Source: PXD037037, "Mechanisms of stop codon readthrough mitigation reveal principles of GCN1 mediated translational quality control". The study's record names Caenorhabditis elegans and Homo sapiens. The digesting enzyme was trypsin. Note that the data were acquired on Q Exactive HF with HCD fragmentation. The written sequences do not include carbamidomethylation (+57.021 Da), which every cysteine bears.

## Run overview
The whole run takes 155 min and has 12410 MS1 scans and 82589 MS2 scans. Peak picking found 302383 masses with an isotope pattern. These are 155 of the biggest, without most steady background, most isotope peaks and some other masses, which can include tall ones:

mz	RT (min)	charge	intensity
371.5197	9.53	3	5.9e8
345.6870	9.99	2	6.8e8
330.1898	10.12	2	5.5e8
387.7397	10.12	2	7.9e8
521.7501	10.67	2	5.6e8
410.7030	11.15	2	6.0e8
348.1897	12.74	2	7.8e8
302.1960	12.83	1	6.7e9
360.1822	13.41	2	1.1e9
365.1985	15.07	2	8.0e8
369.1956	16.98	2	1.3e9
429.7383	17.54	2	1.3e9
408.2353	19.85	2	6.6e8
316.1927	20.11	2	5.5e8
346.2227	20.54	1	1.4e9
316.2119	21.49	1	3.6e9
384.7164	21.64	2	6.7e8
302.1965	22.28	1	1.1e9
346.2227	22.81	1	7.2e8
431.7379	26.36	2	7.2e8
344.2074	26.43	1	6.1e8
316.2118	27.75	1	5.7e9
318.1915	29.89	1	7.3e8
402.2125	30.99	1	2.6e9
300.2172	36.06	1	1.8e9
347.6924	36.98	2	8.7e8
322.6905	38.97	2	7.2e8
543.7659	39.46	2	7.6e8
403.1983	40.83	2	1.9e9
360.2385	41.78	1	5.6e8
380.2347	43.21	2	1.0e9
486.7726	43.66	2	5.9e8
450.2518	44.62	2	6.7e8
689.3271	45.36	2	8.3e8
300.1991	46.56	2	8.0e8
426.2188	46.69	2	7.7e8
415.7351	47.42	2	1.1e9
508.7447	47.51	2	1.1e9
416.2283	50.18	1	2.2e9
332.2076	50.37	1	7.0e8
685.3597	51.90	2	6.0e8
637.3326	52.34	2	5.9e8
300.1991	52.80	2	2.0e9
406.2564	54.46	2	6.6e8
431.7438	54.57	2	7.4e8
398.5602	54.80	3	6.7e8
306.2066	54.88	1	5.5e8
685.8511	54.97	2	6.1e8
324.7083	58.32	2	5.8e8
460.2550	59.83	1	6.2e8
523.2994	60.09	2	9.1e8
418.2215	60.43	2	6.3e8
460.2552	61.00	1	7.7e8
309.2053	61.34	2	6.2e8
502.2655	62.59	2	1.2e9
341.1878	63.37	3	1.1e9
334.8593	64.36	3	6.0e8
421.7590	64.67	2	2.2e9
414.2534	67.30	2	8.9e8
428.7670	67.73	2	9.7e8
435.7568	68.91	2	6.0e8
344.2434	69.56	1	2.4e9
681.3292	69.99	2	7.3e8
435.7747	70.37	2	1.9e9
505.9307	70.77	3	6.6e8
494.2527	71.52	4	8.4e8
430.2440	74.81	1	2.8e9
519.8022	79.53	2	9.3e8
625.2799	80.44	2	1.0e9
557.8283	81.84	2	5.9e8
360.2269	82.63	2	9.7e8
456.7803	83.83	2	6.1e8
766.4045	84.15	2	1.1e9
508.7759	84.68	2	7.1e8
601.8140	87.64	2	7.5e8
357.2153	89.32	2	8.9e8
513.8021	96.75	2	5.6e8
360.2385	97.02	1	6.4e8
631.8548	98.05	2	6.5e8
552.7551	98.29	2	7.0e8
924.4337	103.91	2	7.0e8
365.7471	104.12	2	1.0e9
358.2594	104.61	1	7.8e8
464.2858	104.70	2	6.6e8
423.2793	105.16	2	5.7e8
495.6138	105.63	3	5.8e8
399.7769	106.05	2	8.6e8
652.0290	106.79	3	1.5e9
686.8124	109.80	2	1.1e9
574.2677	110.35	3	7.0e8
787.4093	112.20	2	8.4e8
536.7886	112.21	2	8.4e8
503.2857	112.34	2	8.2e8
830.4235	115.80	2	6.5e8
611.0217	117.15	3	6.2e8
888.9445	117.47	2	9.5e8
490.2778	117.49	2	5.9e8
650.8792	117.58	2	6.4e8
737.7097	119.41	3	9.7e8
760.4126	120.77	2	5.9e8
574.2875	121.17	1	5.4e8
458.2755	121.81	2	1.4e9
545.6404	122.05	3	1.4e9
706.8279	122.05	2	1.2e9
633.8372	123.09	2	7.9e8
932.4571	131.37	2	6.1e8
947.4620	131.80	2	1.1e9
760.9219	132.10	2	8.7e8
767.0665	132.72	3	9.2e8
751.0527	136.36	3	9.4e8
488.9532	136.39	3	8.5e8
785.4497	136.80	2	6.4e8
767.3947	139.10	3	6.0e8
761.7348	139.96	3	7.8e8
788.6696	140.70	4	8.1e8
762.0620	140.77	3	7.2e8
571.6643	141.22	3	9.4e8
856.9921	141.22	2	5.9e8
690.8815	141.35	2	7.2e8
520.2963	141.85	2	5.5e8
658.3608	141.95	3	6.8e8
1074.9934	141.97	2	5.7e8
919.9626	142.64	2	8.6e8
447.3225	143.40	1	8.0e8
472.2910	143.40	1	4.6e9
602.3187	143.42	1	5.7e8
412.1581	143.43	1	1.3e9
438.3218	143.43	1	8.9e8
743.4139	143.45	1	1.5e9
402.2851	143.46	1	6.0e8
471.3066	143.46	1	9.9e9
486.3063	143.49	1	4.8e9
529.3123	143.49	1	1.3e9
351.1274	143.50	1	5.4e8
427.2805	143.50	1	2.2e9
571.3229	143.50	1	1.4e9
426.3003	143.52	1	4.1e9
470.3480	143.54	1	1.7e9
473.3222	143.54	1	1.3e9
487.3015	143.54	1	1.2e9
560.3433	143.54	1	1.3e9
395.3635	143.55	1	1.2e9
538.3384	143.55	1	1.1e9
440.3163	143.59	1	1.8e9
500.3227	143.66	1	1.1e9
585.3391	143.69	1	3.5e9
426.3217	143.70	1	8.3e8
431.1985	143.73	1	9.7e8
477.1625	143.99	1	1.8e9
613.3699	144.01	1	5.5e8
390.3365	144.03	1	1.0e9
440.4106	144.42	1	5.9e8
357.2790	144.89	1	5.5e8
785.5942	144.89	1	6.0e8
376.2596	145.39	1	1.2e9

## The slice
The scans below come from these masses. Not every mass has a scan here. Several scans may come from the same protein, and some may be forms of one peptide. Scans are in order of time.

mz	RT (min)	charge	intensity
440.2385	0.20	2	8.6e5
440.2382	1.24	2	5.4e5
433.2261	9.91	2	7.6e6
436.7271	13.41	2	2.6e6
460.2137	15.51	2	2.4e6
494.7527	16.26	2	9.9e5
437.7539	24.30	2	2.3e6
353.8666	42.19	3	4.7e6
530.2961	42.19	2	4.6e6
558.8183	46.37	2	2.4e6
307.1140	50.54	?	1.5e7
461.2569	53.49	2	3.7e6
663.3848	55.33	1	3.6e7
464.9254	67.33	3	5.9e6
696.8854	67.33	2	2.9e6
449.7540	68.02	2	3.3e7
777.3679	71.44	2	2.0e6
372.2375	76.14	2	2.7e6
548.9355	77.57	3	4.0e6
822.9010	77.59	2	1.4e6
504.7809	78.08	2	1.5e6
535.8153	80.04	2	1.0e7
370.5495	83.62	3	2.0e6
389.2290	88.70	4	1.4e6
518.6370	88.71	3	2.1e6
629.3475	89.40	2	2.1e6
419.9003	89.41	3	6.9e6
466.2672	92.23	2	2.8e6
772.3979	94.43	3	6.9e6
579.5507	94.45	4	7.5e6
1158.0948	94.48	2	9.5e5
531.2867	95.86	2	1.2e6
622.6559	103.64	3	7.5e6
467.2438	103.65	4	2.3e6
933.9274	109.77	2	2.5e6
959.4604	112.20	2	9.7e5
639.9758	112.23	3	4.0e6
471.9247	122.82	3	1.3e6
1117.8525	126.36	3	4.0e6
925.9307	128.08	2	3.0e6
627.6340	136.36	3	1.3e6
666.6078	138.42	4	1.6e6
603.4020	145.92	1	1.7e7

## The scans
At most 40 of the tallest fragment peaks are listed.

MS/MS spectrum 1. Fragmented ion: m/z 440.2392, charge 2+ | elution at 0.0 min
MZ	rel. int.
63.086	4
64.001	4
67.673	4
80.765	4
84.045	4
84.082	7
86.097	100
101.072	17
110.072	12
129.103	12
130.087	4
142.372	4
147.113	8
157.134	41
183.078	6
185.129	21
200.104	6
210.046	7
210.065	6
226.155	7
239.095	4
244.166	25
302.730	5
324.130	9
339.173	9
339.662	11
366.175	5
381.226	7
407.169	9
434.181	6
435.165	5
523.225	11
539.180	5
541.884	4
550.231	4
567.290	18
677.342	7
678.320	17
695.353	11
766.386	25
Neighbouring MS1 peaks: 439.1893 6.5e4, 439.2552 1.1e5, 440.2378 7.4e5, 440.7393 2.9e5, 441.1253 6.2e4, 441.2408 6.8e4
What it could be:
  IAQGEHPK (0.99)
Peak labels:
84.05  immonium E-H2O
84.08  immonium K-NH3
86.10  immonium L/I
101.07  immonium Q
110.07  immonium H
129.10  y1-H2O
130.09  y1-NH3
147.11  y1
157.13  a2
185.13  b2
200.10  internal-AQ
226.16  y2-H2O
244.17  y2
324.13  internal-GEH
339.17  y6-H2O++
339.66  y6-NH3++
381.23  y3
567.29  y5
677.34  y6-H2O
678.32  y6-NH3
695.35  y6
766.39  y7

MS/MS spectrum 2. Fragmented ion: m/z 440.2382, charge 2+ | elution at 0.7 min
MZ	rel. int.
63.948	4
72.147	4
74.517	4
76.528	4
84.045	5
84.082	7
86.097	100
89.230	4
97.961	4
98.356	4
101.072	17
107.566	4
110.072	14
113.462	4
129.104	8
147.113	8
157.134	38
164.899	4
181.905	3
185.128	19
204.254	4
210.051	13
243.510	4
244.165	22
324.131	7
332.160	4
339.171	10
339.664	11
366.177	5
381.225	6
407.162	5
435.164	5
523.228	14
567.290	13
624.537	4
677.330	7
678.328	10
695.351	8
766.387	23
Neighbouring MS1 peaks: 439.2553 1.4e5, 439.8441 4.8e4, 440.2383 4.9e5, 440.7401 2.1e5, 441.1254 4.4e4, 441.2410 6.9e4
Same precursor as scan 1. Recurring here: scan 1's b2, y1, y2, y3, y5, y6 and y7.
What it could be:
  IAQGEHPK (0.99)
Peak labels:
84.05  immonium E-H2O
84.08  immonium K-NH3
86.10  immonium L/I
101.07  immonium Q
110.07  immonium H
129.10  y1-H2O
147.11  y1
157.13  a2
185.13  b2
244.17  y2
324.13  internal-GEH
339.17  y6-H2O++
339.66  y6-NH3++
381.23  y3
567.29  y5
677.33  y6-H2O
678.33  y6-NH3
695.35  y6
766.39  y7

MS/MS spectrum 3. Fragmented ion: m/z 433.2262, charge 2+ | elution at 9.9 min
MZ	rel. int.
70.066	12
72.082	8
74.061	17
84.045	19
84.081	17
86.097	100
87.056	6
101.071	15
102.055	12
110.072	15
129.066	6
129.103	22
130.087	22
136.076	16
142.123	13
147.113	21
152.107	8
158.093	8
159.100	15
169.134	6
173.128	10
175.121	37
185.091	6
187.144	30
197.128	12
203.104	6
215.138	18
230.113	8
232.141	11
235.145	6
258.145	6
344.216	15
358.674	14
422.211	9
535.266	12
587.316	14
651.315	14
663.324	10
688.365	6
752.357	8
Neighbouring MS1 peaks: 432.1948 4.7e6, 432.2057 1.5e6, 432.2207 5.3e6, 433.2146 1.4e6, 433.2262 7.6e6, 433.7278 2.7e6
What it could be:
  LTTQM[Oxidation]QK (0.98)
Peak labels:
74.06  immonium T
84.05  immonium Q-NH3
84.08  immonium K-NH3
86.10  immonium L/I
101.07  immonium Q
129.10  y1-H2O
130.09  y1-NH3
147.11  y1
187.14  a2
197.13  b2-H2O
215.14  b2
258.15  y2-NH3
422.21  y3
587.32  y5-CH4SO
651.32  y5
688.37  y6-CH4SO
752.36  y6

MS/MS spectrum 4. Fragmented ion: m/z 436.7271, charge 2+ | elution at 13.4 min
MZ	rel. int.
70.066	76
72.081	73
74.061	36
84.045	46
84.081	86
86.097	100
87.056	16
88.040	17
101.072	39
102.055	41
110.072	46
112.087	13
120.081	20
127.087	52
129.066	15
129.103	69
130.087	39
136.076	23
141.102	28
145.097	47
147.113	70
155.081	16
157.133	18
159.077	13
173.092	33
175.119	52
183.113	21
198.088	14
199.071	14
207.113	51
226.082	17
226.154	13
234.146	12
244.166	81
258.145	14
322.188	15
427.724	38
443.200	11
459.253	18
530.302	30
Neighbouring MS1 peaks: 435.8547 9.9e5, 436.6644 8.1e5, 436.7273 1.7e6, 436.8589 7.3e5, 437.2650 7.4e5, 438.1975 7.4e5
What it could be:
  QDVATNPK (0.99)
Peak labels:
70.07  immonium P
72.08  immonium V
74.06  immonium T
84.05  immonium Q-NH3
84.08  immonium K-NH3
87.06  immonium N
88.04  immonium D
101.07  a1
129.10  y1-H2O
130.09  y1-NH3
147.11  y1
226.08  b2-H2O
226.15  y2-H2O
244.17  y2
427.72  precursor-H2O++
459.25  y4
530.30  y5

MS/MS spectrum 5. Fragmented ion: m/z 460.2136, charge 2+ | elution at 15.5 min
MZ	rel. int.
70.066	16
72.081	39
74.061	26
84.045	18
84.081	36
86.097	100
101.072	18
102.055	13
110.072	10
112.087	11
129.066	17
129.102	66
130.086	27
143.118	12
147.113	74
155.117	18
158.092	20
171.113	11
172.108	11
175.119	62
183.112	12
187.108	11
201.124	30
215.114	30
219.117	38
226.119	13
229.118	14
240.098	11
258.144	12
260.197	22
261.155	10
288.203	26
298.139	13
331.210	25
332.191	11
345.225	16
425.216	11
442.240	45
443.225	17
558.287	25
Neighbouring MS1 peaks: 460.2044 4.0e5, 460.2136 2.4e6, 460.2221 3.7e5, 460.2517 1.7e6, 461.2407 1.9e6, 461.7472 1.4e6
What it could be:
  M[Oxidation]VDPEANK (0.98)
Peak labels:
70.07  immonium P
72.08  immonium V
84.05  immonium E-H2O
84.08  immonium K-NH3
102.06  immonium E
129.10  y1-H2O
130.09  y1-NH3
147.11  y1
183.11  b2-CH4SO
219.12  a2
261.16  y2
298.14  b3-CH4SO
332.19  y3
443.23  y4-H2O
558.29  y5

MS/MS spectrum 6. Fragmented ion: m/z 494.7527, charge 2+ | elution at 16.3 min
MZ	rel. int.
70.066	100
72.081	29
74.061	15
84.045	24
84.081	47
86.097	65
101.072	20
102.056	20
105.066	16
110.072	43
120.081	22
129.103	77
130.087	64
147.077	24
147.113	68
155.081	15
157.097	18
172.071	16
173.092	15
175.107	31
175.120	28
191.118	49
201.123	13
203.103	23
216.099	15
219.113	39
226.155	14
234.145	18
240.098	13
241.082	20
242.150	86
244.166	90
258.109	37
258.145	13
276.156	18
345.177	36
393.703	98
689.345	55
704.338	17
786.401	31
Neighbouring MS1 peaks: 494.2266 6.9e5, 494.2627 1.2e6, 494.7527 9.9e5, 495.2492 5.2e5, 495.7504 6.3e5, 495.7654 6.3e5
What it could be:
  TTPPSATGEK (0.90)
Peak labels:
70.07  immonium P
74.06  a1
84.05  immonium E-H2O
84.08  immonium K-NH3
102.06  immonium E
129.10  y1-H2O
130.09  y1-NH3
147.11  y1
175.11  a2
203.10  b2
258.15  y2-H2O
276.16  y2
345.18  y7++
393.70  y8++
689.35  y7
786.40  y8

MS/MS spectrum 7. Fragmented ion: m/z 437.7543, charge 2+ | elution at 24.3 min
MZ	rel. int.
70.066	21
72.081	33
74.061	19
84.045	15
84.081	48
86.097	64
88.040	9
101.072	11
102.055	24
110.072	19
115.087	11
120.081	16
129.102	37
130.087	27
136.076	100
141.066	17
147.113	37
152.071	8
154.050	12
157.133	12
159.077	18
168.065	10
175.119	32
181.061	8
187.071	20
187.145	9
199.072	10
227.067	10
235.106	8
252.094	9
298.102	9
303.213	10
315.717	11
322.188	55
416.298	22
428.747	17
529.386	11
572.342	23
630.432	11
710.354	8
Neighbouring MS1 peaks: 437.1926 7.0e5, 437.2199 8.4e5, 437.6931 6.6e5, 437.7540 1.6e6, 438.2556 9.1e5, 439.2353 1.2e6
What it could be:
  EDTLLRK (0.99)
Peak labels:
74.06  immonium T
84.05  immonium E-H2O
84.08  immonium K-NH3
86.10  immonium L/I
88.04  immonium D
102.06  a1
129.10  y1-H2O
130.09  y1-NH3
147.11  y1
227.07  b2-H2O
303.21  y2
315.72  y5++
416.30  y3
428.75  precursor-H2O++
529.39  y4
630.43  y5

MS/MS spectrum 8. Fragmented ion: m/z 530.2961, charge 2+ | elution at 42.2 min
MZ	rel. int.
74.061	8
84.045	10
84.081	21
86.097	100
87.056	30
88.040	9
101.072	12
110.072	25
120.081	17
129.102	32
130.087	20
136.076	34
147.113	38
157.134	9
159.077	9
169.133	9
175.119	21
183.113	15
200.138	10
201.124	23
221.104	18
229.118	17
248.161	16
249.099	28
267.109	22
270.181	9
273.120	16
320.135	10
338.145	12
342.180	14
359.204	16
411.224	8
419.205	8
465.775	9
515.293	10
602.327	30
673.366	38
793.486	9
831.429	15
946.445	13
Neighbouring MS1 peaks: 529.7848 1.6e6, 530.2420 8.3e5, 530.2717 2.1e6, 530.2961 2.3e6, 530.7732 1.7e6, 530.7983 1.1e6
What it could be:
  EHAVVLYTK (0.99)
Peak labels:
74.06  immonium T
84.05  immonium E-H2O
84.08  immonium K-NH3
86.10  immonium L/I
110.07  immonium H
129.10  y1-H2O
130.09  y1-NH3
136.08  immonium Y
147.11  y1
248.16  y2
249.10  b2-H2O
267.11  b2
270.18  internal-AVV
320.14  b3-H2O
338.15  b3
411.22  y3
419.21  b4-H2O
465.78  y8++
793.49  y7

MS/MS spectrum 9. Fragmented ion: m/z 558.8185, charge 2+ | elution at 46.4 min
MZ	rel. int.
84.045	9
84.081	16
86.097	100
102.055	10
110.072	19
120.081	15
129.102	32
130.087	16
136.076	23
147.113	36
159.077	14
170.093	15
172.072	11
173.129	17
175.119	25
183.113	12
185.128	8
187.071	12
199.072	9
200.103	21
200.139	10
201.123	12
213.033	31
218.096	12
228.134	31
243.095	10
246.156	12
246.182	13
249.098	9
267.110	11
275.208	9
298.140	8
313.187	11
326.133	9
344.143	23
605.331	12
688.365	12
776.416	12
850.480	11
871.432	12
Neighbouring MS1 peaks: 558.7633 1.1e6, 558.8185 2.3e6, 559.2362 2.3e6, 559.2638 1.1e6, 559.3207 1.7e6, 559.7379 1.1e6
What it could be:
  INLATVDDKK (0.90)
Peak labels:
84.08  immonium K-NH3
86.10  immonium L/I
129.10  y1-H2O
130.09  y1-NH3
147.11  y1
200.14  a2
228.13  b2
275.21  y2
776.42  y7

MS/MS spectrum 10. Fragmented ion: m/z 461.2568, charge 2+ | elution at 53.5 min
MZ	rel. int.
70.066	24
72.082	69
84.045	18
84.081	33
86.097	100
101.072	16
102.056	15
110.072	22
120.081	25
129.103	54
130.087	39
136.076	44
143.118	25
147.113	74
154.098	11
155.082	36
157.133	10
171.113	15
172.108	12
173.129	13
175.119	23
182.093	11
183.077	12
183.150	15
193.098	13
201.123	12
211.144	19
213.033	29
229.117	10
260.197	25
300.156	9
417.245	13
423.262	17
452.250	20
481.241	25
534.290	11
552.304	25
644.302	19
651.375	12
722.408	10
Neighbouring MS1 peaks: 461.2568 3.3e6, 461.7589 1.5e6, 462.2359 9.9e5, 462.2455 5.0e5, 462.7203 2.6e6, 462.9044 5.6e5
What it could be:
  QAAVEYLK (0.99)
Peak labels:
72.08  immonium V
84.05  immonium E-H2O
84.08  immonium K-NH3
86.10  immonium L/I
101.07  a1
102.06  immonium E
129.10  y1-H2O
130.09  y1-NH3
136.08  immonium Y
143.12  internal-AV-CO
147.11  y1
171.11  internal-AV
172.11  a2
182.09  b2-H2O
183.08  b2-NH3
201.12  internal-VE-CO
229.12  internal-VE
260.20  y2
300.16  internal-AVE
423.26  y3
452.25  precursor-H2O++
481.24  b5-H2O
534.29  y4-H2O
552.30  y4
644.30  b6-H2O
651.38  y5
722.41  y6

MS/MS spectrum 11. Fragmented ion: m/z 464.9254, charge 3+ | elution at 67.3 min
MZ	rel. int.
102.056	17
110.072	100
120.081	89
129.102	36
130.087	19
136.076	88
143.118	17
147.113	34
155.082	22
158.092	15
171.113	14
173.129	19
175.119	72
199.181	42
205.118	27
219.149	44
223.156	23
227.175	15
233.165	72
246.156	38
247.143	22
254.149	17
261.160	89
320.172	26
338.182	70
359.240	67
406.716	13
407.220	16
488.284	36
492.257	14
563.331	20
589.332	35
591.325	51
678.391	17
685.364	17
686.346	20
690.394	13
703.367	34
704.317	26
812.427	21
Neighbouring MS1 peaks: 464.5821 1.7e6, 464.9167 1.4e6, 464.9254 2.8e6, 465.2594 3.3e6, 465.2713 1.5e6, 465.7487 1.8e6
What it could be:
  SLHPGVVNTELAR (0.99)
Peak labels:
102.06  immonium E
110.07  immonium H
155.08  internal-PG
158.09  y1-NH3
173.13  a2
175.12  y1
246.16  y2
254.15  internal-PGV
320.17  b3-H2O
338.18  b3
359.24  y3
488.28  y4
492.26  b5
563.33  a6
589.33  y5
591.33  b6
685.36  y6-H2O
686.35  y6-NH3
690.39  b7
703.37  y6

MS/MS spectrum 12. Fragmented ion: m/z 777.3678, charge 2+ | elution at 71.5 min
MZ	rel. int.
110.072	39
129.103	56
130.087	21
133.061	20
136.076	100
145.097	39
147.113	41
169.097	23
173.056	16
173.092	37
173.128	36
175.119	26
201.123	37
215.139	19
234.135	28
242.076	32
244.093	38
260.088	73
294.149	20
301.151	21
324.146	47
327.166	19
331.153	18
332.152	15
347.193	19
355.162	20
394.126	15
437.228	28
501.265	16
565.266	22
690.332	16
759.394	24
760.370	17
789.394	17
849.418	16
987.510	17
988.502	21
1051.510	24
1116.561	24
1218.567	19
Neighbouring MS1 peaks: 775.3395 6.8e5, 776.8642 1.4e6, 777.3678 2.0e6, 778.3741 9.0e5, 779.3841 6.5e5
What it could be:
  DGSIETTGNLGDVM[Oxidation]K as its M+1 isotope (0.99)
Peak labels:
129.10  y1-H2O
130.09  y1-NH3
147.11  y1
173.06  b2
242.08  b3-H2O
260.09  b3
294.15  y2
355.16  b4-H2O
501.27  y5-CH4SO
565.27  y5
849.42  y8
987.51  y10-CH4SO
1051.51  y10
1116.56  y11-CH4SO

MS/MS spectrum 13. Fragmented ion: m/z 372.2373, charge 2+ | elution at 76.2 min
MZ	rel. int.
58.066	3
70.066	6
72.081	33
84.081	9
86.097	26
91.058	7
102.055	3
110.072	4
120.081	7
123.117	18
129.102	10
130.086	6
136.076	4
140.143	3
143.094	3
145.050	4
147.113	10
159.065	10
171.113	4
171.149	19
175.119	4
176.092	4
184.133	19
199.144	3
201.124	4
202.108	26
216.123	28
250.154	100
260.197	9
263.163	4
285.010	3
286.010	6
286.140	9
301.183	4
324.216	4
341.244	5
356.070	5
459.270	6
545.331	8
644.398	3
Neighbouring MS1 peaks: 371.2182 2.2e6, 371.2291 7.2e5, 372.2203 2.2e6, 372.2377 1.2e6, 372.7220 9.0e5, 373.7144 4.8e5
What it could be:
  VVGLDLK (0.95)
Peak labels:
72.08  immonium V
84.08  immonium K-NH3
86.10  immonium L/I
129.10  y1-H2O
130.09  y1-NH3
147.11  y1
171.15  a2
199.14  b2
260.20  y2
286.14  internal-GLD
545.33  y5
644.40  y6

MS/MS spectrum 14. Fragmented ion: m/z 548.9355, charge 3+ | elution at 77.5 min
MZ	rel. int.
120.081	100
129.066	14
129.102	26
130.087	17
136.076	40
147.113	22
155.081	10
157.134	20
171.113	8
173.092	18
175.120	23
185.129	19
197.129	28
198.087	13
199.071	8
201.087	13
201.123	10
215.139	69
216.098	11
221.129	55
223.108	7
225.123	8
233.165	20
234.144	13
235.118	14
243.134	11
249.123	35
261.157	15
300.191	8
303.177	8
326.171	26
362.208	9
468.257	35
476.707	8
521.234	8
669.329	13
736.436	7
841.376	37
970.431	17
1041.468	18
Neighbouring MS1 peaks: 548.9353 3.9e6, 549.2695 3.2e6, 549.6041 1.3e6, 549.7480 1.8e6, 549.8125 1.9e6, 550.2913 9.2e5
What it could be:
  EITFLAEGDSNPHSK (0.99)
Peak labels:
120.08  immonium F
129.10  y1-H2O
130.09  y1-NH3
147.11  y1
157.13  internal-LA-CO
173.09  internal-AE-CO
185.13  internal-LA
201.09  internal-AE
215.14  a2
221.13  internal-TF-CO
225.12  b2-H2O
233.17  internal-FL-CO
234.14  y2
235.12  internal-PH
243.13  b2
249.12  internal-TF
261.16  internal-FL
326.17  b3-H2O
362.21  internal-ITF
468.26  y4
476.71  y9-H2O++
521.23  y10++
669.33  y6
841.38  y8
970.43  y9
1041.47  y10

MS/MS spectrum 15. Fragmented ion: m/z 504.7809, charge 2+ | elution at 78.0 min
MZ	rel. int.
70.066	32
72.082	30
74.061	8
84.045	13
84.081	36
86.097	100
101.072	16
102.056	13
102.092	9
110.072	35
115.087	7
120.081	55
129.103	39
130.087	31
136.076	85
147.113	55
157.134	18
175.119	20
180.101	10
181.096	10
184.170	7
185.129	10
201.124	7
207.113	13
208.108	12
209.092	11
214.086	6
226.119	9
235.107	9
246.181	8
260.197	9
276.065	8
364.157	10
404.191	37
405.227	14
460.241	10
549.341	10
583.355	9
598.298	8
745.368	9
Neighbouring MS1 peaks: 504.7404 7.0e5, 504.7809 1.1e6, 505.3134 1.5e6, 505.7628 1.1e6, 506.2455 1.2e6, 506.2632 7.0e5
What it could be:
  QPYAGVFVK (0.98)
Peak labels:
70.07  immonium P
72.08  immonium V
84.05  immonium Q-NH3
84.08  immonium K-NH3
101.07  a1
120.08  immonium F
129.10  y1-H2O
130.09  y1-NH3
136.08  immonium Y
147.11  y1
207.11  internal-YA-CO
208.11  b2-H2O
209.09  b2-NH3
226.12  b2
235.11  internal-YA
246.18  y2
549.34  y5
598.30  b6-H2O
745.37  b7-H2O

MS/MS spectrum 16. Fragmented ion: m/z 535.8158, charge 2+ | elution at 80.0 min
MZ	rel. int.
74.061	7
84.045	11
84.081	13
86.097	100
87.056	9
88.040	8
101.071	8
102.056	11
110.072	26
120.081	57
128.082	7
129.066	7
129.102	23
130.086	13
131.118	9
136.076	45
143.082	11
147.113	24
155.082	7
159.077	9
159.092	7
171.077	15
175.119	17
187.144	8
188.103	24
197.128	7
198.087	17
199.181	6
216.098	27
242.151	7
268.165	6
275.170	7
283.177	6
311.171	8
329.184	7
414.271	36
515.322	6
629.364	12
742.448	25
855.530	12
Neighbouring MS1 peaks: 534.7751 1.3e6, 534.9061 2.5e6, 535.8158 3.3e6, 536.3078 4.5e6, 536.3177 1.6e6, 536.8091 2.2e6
What it could be:
  NTILNTPGIK (0.99)
Peak labels:
74.06  immonium T
84.08  immonium K-NH3
86.10  immonium L/I
87.06  a1
129.10  y1-H2O
130.09  y1-NH3
147.11  y1
155.08  internal-PG
188.10  a2
198.09  b2-H2O
216.10  b2
268.17  internal-PGI
311.17  b3-H2O
329.18  b3
414.27  y4
515.32  y5
629.36  y6
742.45  y7
855.53  y8

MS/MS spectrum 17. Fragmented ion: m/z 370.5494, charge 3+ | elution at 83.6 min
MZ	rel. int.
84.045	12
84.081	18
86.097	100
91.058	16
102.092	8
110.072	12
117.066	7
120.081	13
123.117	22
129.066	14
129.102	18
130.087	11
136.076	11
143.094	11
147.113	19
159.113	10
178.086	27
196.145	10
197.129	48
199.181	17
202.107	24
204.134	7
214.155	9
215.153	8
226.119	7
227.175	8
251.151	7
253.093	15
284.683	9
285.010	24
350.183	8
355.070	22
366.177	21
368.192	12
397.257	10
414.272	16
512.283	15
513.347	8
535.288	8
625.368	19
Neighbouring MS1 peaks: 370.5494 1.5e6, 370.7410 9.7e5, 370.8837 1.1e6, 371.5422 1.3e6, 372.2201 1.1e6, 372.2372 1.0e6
What it could be:
  QIGSVLDHLK (0.90)
Peak labels:
84.05  immonium Q-NH3
84.08  immonium K-NH3
86.10  immonium L/I
110.07  immonium H
129.10  y1-H2O
130.09  y1-NH3
147.11  y1
214.16  a2
366.18  internal-LDH
368.19  b4-H2O
397.26  y3
512.28  y4
625.37  y5

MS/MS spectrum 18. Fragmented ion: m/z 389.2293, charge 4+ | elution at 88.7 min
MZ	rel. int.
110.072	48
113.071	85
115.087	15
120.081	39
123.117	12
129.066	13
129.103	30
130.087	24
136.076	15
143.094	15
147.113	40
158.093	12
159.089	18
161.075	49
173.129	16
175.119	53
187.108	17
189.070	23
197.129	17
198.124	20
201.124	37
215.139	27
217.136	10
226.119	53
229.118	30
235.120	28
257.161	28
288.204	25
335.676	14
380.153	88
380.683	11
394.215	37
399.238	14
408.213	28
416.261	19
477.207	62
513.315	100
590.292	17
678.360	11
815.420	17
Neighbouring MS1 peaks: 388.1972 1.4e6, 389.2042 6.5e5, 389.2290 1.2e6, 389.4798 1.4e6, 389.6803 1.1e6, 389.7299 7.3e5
What it could be:
  VEIAHQHLIPQLR (0.99)
Peak labels:
110.07  immonium H
158.09  y1-NH3
175.12  y1
201.12  a2
229.12  b2
257.16  y4++
288.20  y2
399.24  y3-NH3
408.21  b7++
416.26  y3
513.32  y4
678.36  b6
815.42  b7

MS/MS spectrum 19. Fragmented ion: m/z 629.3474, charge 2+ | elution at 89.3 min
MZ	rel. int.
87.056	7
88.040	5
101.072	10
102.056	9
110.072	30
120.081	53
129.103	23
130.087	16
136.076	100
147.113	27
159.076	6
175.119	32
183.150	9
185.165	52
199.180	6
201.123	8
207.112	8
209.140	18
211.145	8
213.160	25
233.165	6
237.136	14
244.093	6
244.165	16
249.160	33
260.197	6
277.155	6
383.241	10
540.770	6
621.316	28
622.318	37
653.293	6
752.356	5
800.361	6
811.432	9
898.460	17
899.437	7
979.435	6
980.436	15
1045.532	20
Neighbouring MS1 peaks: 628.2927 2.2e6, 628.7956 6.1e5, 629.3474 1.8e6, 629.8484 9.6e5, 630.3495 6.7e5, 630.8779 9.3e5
What it could be:
  VLFSGELEHVK (0.99)
Peak labels:
102.06  immonium E
110.07  immonium H
120.08  immonium F
129.10  y1-H2O
130.09  y1-NH3
147.11  y1
185.17  a2
213.16  b2
383.24  y3
811.43  y7
898.46  y8
1045.53  y9

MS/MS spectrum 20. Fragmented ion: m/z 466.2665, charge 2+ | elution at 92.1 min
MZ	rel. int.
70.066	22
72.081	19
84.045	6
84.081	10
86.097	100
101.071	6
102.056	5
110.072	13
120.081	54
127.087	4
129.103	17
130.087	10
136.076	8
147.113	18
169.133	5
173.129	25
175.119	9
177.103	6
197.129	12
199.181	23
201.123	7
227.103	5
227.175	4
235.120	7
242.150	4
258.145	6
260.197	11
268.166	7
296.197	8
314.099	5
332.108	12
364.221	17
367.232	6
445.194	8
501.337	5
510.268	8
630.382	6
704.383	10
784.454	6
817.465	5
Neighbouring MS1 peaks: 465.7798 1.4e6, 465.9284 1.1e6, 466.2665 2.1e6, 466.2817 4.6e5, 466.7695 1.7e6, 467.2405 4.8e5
What it could be:
  FGPELQIK (0.99)
Peak labels:
70.07  immonium P
84.05  immonium E-H2O
84.08  immonium K-NH3
86.10  immonium L/I
101.07  immonium Q
102.06  immonium E
120.08  immonium F
129.10  y1-H2O
130.09  y1-NH3
147.11  y1
177.10  a2
227.10  internal-PE
242.15  internal-LQ
260.20  y2
364.22  y6++
501.34  y4
630.38  y5
784.45  y7

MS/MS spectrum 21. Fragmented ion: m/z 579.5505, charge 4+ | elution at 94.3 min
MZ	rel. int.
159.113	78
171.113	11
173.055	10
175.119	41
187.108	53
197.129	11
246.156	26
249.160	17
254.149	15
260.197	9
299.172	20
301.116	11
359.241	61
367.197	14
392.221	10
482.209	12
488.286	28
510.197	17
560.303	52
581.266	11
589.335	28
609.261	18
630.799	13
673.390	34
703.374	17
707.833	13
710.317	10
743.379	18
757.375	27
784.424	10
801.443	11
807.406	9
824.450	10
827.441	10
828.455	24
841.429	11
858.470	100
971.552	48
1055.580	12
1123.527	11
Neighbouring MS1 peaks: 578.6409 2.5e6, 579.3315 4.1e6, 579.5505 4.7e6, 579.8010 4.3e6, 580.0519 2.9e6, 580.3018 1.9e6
Compared with scan 11, the neutral mass is about 922.42 Da heavier. Recurring here: that scan's y1, y2, y3, y4, y5 and y6.
What it could be:
  DGAEHVTVNSLHPGVVNTELAR (0.99)
Peak labels:
173.06  b2
175.12  y1
246.16  y2
254.15  internal-PGV
359.24  y3
488.29  y4
510.20  b5
581.27  a6
589.34  y5
609.26  b6
630.80  b12++
703.37  y6
707.83  b14++
710.32  b7
757.38  b15++
784.42  y7-H2O
1055.58  y10
1123.53  b11

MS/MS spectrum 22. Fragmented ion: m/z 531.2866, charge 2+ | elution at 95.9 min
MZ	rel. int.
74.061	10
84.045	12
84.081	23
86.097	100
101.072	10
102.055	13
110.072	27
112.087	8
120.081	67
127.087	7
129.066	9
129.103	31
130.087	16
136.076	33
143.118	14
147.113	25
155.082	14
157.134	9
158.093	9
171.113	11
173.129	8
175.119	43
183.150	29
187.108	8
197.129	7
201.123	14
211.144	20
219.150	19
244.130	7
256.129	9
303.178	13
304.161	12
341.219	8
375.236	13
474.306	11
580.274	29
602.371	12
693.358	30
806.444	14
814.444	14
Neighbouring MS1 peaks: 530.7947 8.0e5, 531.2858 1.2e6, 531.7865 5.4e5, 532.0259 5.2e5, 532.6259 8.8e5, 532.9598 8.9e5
What it could be:
  TGPLIFEER (0.99)
Peak labels:
74.06  a1
84.05  immonium E-H2O
86.10  immonium L/I
102.06  immonium E
112.09  immonium R-NH3
120.08  immonium F
127.09  internal-GP-CO
155.08  internal-GP
158.09  y1-NH3
175.12  y1
183.15  internal-PL-CO
211.14  internal-PL
256.13  b3
304.16  y2
580.27  y4
693.36  y5
806.44  y6

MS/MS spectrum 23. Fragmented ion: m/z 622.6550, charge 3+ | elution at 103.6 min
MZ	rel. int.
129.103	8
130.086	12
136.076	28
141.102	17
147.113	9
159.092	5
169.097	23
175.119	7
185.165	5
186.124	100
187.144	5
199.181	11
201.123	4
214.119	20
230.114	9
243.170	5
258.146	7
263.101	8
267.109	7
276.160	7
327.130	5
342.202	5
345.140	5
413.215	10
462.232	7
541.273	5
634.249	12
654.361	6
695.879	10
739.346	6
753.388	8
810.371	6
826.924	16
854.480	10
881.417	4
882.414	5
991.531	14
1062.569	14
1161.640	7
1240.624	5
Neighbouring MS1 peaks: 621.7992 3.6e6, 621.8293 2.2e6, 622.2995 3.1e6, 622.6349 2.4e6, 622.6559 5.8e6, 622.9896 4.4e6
What it could be:
  NVFDTQVAHSLLQHEK (0.99)
Peak labels:
129.10  y1-H2O
130.09  y1-NH3
147.11  y1
186.12  a2
201.12  internal-SL
214.12  b2
230.11  internal-TQ
258.15  y2-H2O
263.10  internal-FD
267.11  internal-HE
327.13  internal-DTQ-H2O
345.14  internal-DTQ
413.22  y3
541.27  y4
654.36  y5
695.88  y12++
753.39  y13++
826.92  y14++
854.48  y7
991.53  y8
1062.57  y9
1161.64  y10

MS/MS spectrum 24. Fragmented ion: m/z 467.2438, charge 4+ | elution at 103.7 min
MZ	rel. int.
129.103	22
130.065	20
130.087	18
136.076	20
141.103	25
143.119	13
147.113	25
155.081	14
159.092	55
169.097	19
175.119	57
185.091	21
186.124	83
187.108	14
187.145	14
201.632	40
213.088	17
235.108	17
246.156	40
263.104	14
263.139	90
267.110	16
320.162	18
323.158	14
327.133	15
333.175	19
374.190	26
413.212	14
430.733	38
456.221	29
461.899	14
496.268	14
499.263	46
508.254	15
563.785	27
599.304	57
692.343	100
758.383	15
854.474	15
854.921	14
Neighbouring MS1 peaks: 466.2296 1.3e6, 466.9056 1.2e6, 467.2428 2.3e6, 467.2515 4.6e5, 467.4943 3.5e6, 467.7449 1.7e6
Same neutral mass as scan 23, in a different charge state and at about the same time. Shared peaks include that scan's y1, y3 and y7.
What it could be:
  NVFDTQVAHSLLQHEK (0.90)
Peak labels:
129.10  y1-H2O
130.07  y2-NH3++
130.09  y1-NH3
147.11  y1
186.12  a2
413.21  y3
496.27  y8++
854.47  y7

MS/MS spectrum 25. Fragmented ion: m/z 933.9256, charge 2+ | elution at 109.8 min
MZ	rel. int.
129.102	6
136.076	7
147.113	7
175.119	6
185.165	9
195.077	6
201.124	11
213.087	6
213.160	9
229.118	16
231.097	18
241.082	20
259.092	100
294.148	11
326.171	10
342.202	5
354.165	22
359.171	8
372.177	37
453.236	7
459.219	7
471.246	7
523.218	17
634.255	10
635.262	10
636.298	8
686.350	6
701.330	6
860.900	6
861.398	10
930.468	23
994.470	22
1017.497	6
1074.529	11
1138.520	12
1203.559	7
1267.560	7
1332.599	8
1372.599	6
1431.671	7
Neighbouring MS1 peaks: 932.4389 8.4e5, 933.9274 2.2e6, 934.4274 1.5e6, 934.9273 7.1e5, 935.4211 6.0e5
What it could be:
  EEIVEEGSPFNLNDM[Oxidation]K (0.99)
Peak labels:
129.10  y1-H2O
147.11  y1
185.17  internal-IV-CO
201.12  internal-VE-CO
213.16  internal-IV
229.12  internal-VE
231.10  a2
241.08  b2-H2O
259.09  b2
294.15  y2
342.20  internal-EIV
354.17  b3-H2O
359.17  internal-PFN
372.18  b3
453.24  b4-H2O
459.22  y4-CH4SO
471.25  b4
523.22  y4
636.30  y5
686.35  y6-CH4SO
930.47  y8-CH4SO
994.47  y8
1017.50  y9-CH4SO
1138.52  y10
1203.56  y11-CH4SO
1267.56  y11
1332.60  y12-CH4SO
1431.67  y13-CH4SO

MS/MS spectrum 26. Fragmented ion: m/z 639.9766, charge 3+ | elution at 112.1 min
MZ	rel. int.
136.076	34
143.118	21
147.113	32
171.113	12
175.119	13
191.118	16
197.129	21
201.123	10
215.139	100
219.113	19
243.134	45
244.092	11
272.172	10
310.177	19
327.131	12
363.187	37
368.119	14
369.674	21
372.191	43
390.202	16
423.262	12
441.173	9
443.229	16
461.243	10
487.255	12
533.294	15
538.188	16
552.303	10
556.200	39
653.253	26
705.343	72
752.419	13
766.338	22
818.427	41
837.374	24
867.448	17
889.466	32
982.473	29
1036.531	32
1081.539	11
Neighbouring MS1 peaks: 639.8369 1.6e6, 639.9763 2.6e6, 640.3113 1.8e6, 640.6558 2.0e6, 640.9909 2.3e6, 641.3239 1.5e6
What it could be:
  STHDDPIAVDDSLELYK (0.99)
Peak labels:
136.08  immonium Y
147.11  y1
310.18  y2
327.13  b6++
368.12  internal-HDD
423.26  y3
441.17  b4
538.19  b5-H2O
552.30  y4
556.20  b5
653.25  b6
752.42  y6
766.34  b7
837.37  b8
867.45  y7
982.47  y8
1081.54  y9

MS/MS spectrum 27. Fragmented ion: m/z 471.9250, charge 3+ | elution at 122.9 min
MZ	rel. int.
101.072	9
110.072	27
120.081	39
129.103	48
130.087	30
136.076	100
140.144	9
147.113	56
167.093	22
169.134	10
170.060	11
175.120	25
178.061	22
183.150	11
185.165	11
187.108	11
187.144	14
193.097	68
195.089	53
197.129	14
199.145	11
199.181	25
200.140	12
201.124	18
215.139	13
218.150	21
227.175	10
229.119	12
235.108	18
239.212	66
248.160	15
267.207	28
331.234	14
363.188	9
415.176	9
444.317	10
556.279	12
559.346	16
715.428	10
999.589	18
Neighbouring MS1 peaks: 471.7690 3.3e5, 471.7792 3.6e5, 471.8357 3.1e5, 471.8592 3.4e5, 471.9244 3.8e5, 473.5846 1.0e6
What it could be:
  GYGHPMLVDILAK (0.99)
Peak labels:
110.07  immonium H
129.10  y1-H2O
130.09  y1-NH3
136.08  immonium Y
147.11  y1
167.09  internal-GH-CO
193.10  a2
195.09  internal-GH
199.18  internal-IL-CO
200.14  y2-H2O
201.12  y2-NH3
218.15  y2
227.18  internal-IL
229.12  internal-DI
331.23  y3
415.18  b4
444.32  y4
556.28  internal-PMLVD
559.35  y5
999.59  y9

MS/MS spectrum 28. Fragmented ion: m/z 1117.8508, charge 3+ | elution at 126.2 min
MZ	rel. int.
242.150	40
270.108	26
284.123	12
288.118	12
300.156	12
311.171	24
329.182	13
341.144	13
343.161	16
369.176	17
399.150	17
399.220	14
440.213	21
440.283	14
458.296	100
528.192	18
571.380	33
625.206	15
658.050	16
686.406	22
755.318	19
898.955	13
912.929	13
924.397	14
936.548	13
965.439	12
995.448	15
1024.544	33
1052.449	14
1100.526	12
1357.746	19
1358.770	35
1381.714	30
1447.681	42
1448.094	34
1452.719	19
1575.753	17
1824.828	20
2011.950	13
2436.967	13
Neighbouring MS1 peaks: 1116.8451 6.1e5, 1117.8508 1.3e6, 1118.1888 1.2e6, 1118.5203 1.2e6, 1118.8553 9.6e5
What it could be:
  AVASEPADDENLESVDEQAGGDESHIDIPTLK (0.90)
Peak labels:
242.15  b3
270.11  internal-ASE-H2O
284.12  internal-PAD
288.12  internal-ASE
311.17  b4-H2O
329.18  b4
399.15  internal-PADD
440.21  b5-H2O
440.28  y4-H2O
458.30  y4
528.19  internal-PADDE
571.38  y5
686.41  y6
912.93  y17++
936.55  y8
1452.72  y14

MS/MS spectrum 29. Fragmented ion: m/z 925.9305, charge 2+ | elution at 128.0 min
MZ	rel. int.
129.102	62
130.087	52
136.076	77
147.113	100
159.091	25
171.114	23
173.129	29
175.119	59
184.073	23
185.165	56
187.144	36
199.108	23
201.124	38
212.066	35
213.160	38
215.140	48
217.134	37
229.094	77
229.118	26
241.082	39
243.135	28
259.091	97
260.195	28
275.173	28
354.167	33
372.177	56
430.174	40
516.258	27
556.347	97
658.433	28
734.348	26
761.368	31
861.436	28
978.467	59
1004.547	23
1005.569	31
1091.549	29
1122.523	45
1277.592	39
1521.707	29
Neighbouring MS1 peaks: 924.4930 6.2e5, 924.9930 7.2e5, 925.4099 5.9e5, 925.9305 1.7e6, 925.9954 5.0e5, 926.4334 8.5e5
Relative to scan 25, the neutral mass is about 15.99 Da lighter. Recurring here: scan 25's b2, b3 and y1. Shifted by that mass: that scan's y8 to 978.47, y10 to 1122.52.
What it could be:
  EEIVEEGSPFNLNDMK (0.90)
Peak labels:
129.10  y1-H2O
130.09  y1-NH3
147.11  y1
241.08  b2-H2O
259.09  b2
354.17  b3-H2O
372.18  b3
734.35  y6
978.47  y8
1122.52  y10

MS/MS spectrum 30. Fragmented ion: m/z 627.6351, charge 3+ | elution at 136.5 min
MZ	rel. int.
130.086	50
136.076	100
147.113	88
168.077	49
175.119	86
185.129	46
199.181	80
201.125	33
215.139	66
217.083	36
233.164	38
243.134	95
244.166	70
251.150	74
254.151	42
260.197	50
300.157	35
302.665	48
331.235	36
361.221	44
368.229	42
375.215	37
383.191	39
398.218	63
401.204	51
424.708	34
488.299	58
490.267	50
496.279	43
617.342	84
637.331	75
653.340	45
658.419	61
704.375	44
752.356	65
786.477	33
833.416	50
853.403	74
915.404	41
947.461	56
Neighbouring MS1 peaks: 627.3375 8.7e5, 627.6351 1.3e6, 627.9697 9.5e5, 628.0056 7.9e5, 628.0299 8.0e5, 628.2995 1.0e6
What it could be:
  LHFIECDLTDFESVR (0.99)
Peak labels:
175.12  y1
251.15  b2
361.22  y3
398.22  b3
490.27  y4
637.33  y5
752.36  y6
853.40  y7
915.40  b7

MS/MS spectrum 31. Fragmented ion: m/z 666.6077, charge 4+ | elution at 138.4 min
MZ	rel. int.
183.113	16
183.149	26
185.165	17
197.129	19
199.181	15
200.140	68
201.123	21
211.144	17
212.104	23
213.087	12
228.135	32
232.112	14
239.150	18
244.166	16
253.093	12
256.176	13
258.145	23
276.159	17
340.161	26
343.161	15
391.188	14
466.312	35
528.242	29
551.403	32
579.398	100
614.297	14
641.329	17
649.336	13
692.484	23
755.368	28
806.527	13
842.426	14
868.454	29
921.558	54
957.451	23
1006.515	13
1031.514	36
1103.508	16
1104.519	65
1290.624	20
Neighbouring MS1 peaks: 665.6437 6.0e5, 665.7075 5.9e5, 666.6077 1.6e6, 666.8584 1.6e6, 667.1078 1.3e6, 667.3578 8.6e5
What it could be:
  VRPIIINDPNQLCVYINLHDEK (0.99)
Peak labels:
183.15  internal-PI-CO
200.14  internal-IN-CO
211.14  internal-PI
212.10  internal-PN
213.09  internal-DP
228.14  internal-IN
239.15  b2-NH3
253.09  internal-HD
256.18  b2
258.15  y2-H2O
276.16  y2
340.16  internal-PNQ
343.16  internal-IND
391.19  y3
466.31  b4
528.24  y4
551.40  a5
579.40  b5
641.33  y5
692.48  b6
755.37  y6
806.53  b7
868.45  y7
921.56  b8
1031.51  y8
1290.62  y10

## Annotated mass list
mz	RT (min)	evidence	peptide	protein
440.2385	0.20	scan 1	IAQGEHPK	stt-3
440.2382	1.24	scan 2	IAQGEHPK	stt-3
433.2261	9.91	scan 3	LTTQM[Oxidation]QK	Ulp1 protease family, C-terminal catalytic domain containing protein (Q75MI6)
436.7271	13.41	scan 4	QDVATNPK	egal-1
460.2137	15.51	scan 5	M[Oxidation]VDPEANK	asna-1
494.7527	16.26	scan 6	TTPPSATGEK	lonp-1
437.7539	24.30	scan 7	EDTLLRK	thoc-7
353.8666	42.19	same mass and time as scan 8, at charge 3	EHAVVLYTK	glrx-22
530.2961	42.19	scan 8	EHAVVLYTK	glrx-22
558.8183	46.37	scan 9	INLATVDDKK	dhs-22
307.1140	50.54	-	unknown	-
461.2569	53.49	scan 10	QAAVEYLK	egal-1
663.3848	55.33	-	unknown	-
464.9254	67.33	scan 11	SLHPGVVNTELAR	dhs-22
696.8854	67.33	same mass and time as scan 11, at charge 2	SLHPGVVNTELAR	dhs-22
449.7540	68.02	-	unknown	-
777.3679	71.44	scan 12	DGSIETTGNLGDVM[Oxidation]K as its M+1 isotope	lonp-1
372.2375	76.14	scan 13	VVGLDLK	egal-1 (or a close relative)
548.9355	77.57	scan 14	EITFLAEGDSNPHSK	puf-12
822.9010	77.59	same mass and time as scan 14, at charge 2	EITFLAEGDSNPHSK	puf-12
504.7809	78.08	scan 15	QPYAGVFVK	lonp-1
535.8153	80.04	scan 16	NTILNTPGIK	dhs-22
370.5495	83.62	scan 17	QIGSVLDHLK	morc-1
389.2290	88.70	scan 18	VEIAHQHLIPQLR	lonp-1
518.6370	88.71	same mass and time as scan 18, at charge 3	VEIAHQHLIPQLR	lonp-1
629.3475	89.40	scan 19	VLFSGELEHVK	puf-12
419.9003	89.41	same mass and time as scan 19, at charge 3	VLFSGELEHVK	puf-12
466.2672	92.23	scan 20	FGPELQIK	egal-1
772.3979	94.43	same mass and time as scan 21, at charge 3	DGAEHVTVNSLHPGVVNTELAR	dhs-22
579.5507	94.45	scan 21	DGAEHVTVNSLHPGVVNTELAR	dhs-22
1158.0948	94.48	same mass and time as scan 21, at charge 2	DGAEHVTVNSLHPGVVNTELAR	dhs-22
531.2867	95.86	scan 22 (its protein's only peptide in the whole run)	TGPLIFEER	ddx-35 (rests on one peptide)
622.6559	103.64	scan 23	NVFDTQVAHSLLQHEK	egal-1
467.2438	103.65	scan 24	NVFDTQVAHSLLQHEK	egal-1
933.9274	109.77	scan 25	EEIVEEGSPFNLNDM[Oxidation]K	Ulp1 protease family, C-terminal catalytic domain containing protein (Q75MI6)
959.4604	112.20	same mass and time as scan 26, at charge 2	STHDDPIAVDDSLELYK	lonp-1
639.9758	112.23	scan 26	STHDDPIAVDDSLELYK	lonp-1
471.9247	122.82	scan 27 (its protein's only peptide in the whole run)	GYGHPMLVDILAK	nkat-3 (rests on one peptide)
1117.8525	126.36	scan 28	AVASEPADDENLESVDEQAGGDESHIDIPTLK	puf-12
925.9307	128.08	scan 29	EEIVEEGSPFNLNDMK	Ulp1 protease family, C-terminal catalytic domain containing protein (Q75MI6)
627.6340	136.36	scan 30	LHFIECDLTDFESVR	dhs-22
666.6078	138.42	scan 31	VRPIIINDPNQLCVYINLHDEK	Ulp1 protease family, C-terminal catalytic domain containing protein (Q75MI6)
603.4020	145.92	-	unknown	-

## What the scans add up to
- Scans 3, 25, 29 and 31: 3 peptides of Ulp1 protease family, C-terminal catalytic domain containing protein (CELE_Y94H6A.10, Q75MI6). These scans cover residues 5-26, 53-59 and 158-173 of its 181 residues.
- Scans 4, 10, 13, 20, 23 and 24: 5 peptides of Egalitarian protein homolog (egal-1, Q17902). These scans cover residues 110-117, 188-195, 225-232, 317-323 and 396-411 of its 574 residues. 1 of the peptides could also come from a close relative.
- Scans 6, 12, 15, 18 and 26: 5 peptides of Lon protease homolog, mitochondrial (lonp-1, O44952). These scans cover residues 56-72, 127-135, 244-253, 657-669 and 820-834 of its 971 residues.
- Scans 9, 11, 16, 21 and 30: 5 peptides of DeHydrogenases, Short chain (dhs-22, Q9XVS9). These scans cover residues 100-114, 193-202 and 231-262 of its 333 residues.
- Scans 14, 19 and 28: 3 peptides of Pumilio domain-containing protein 12 (puf-12, Q09622). These scans cover residues 99-109, 174-205 and 569-583 of its 766 residues.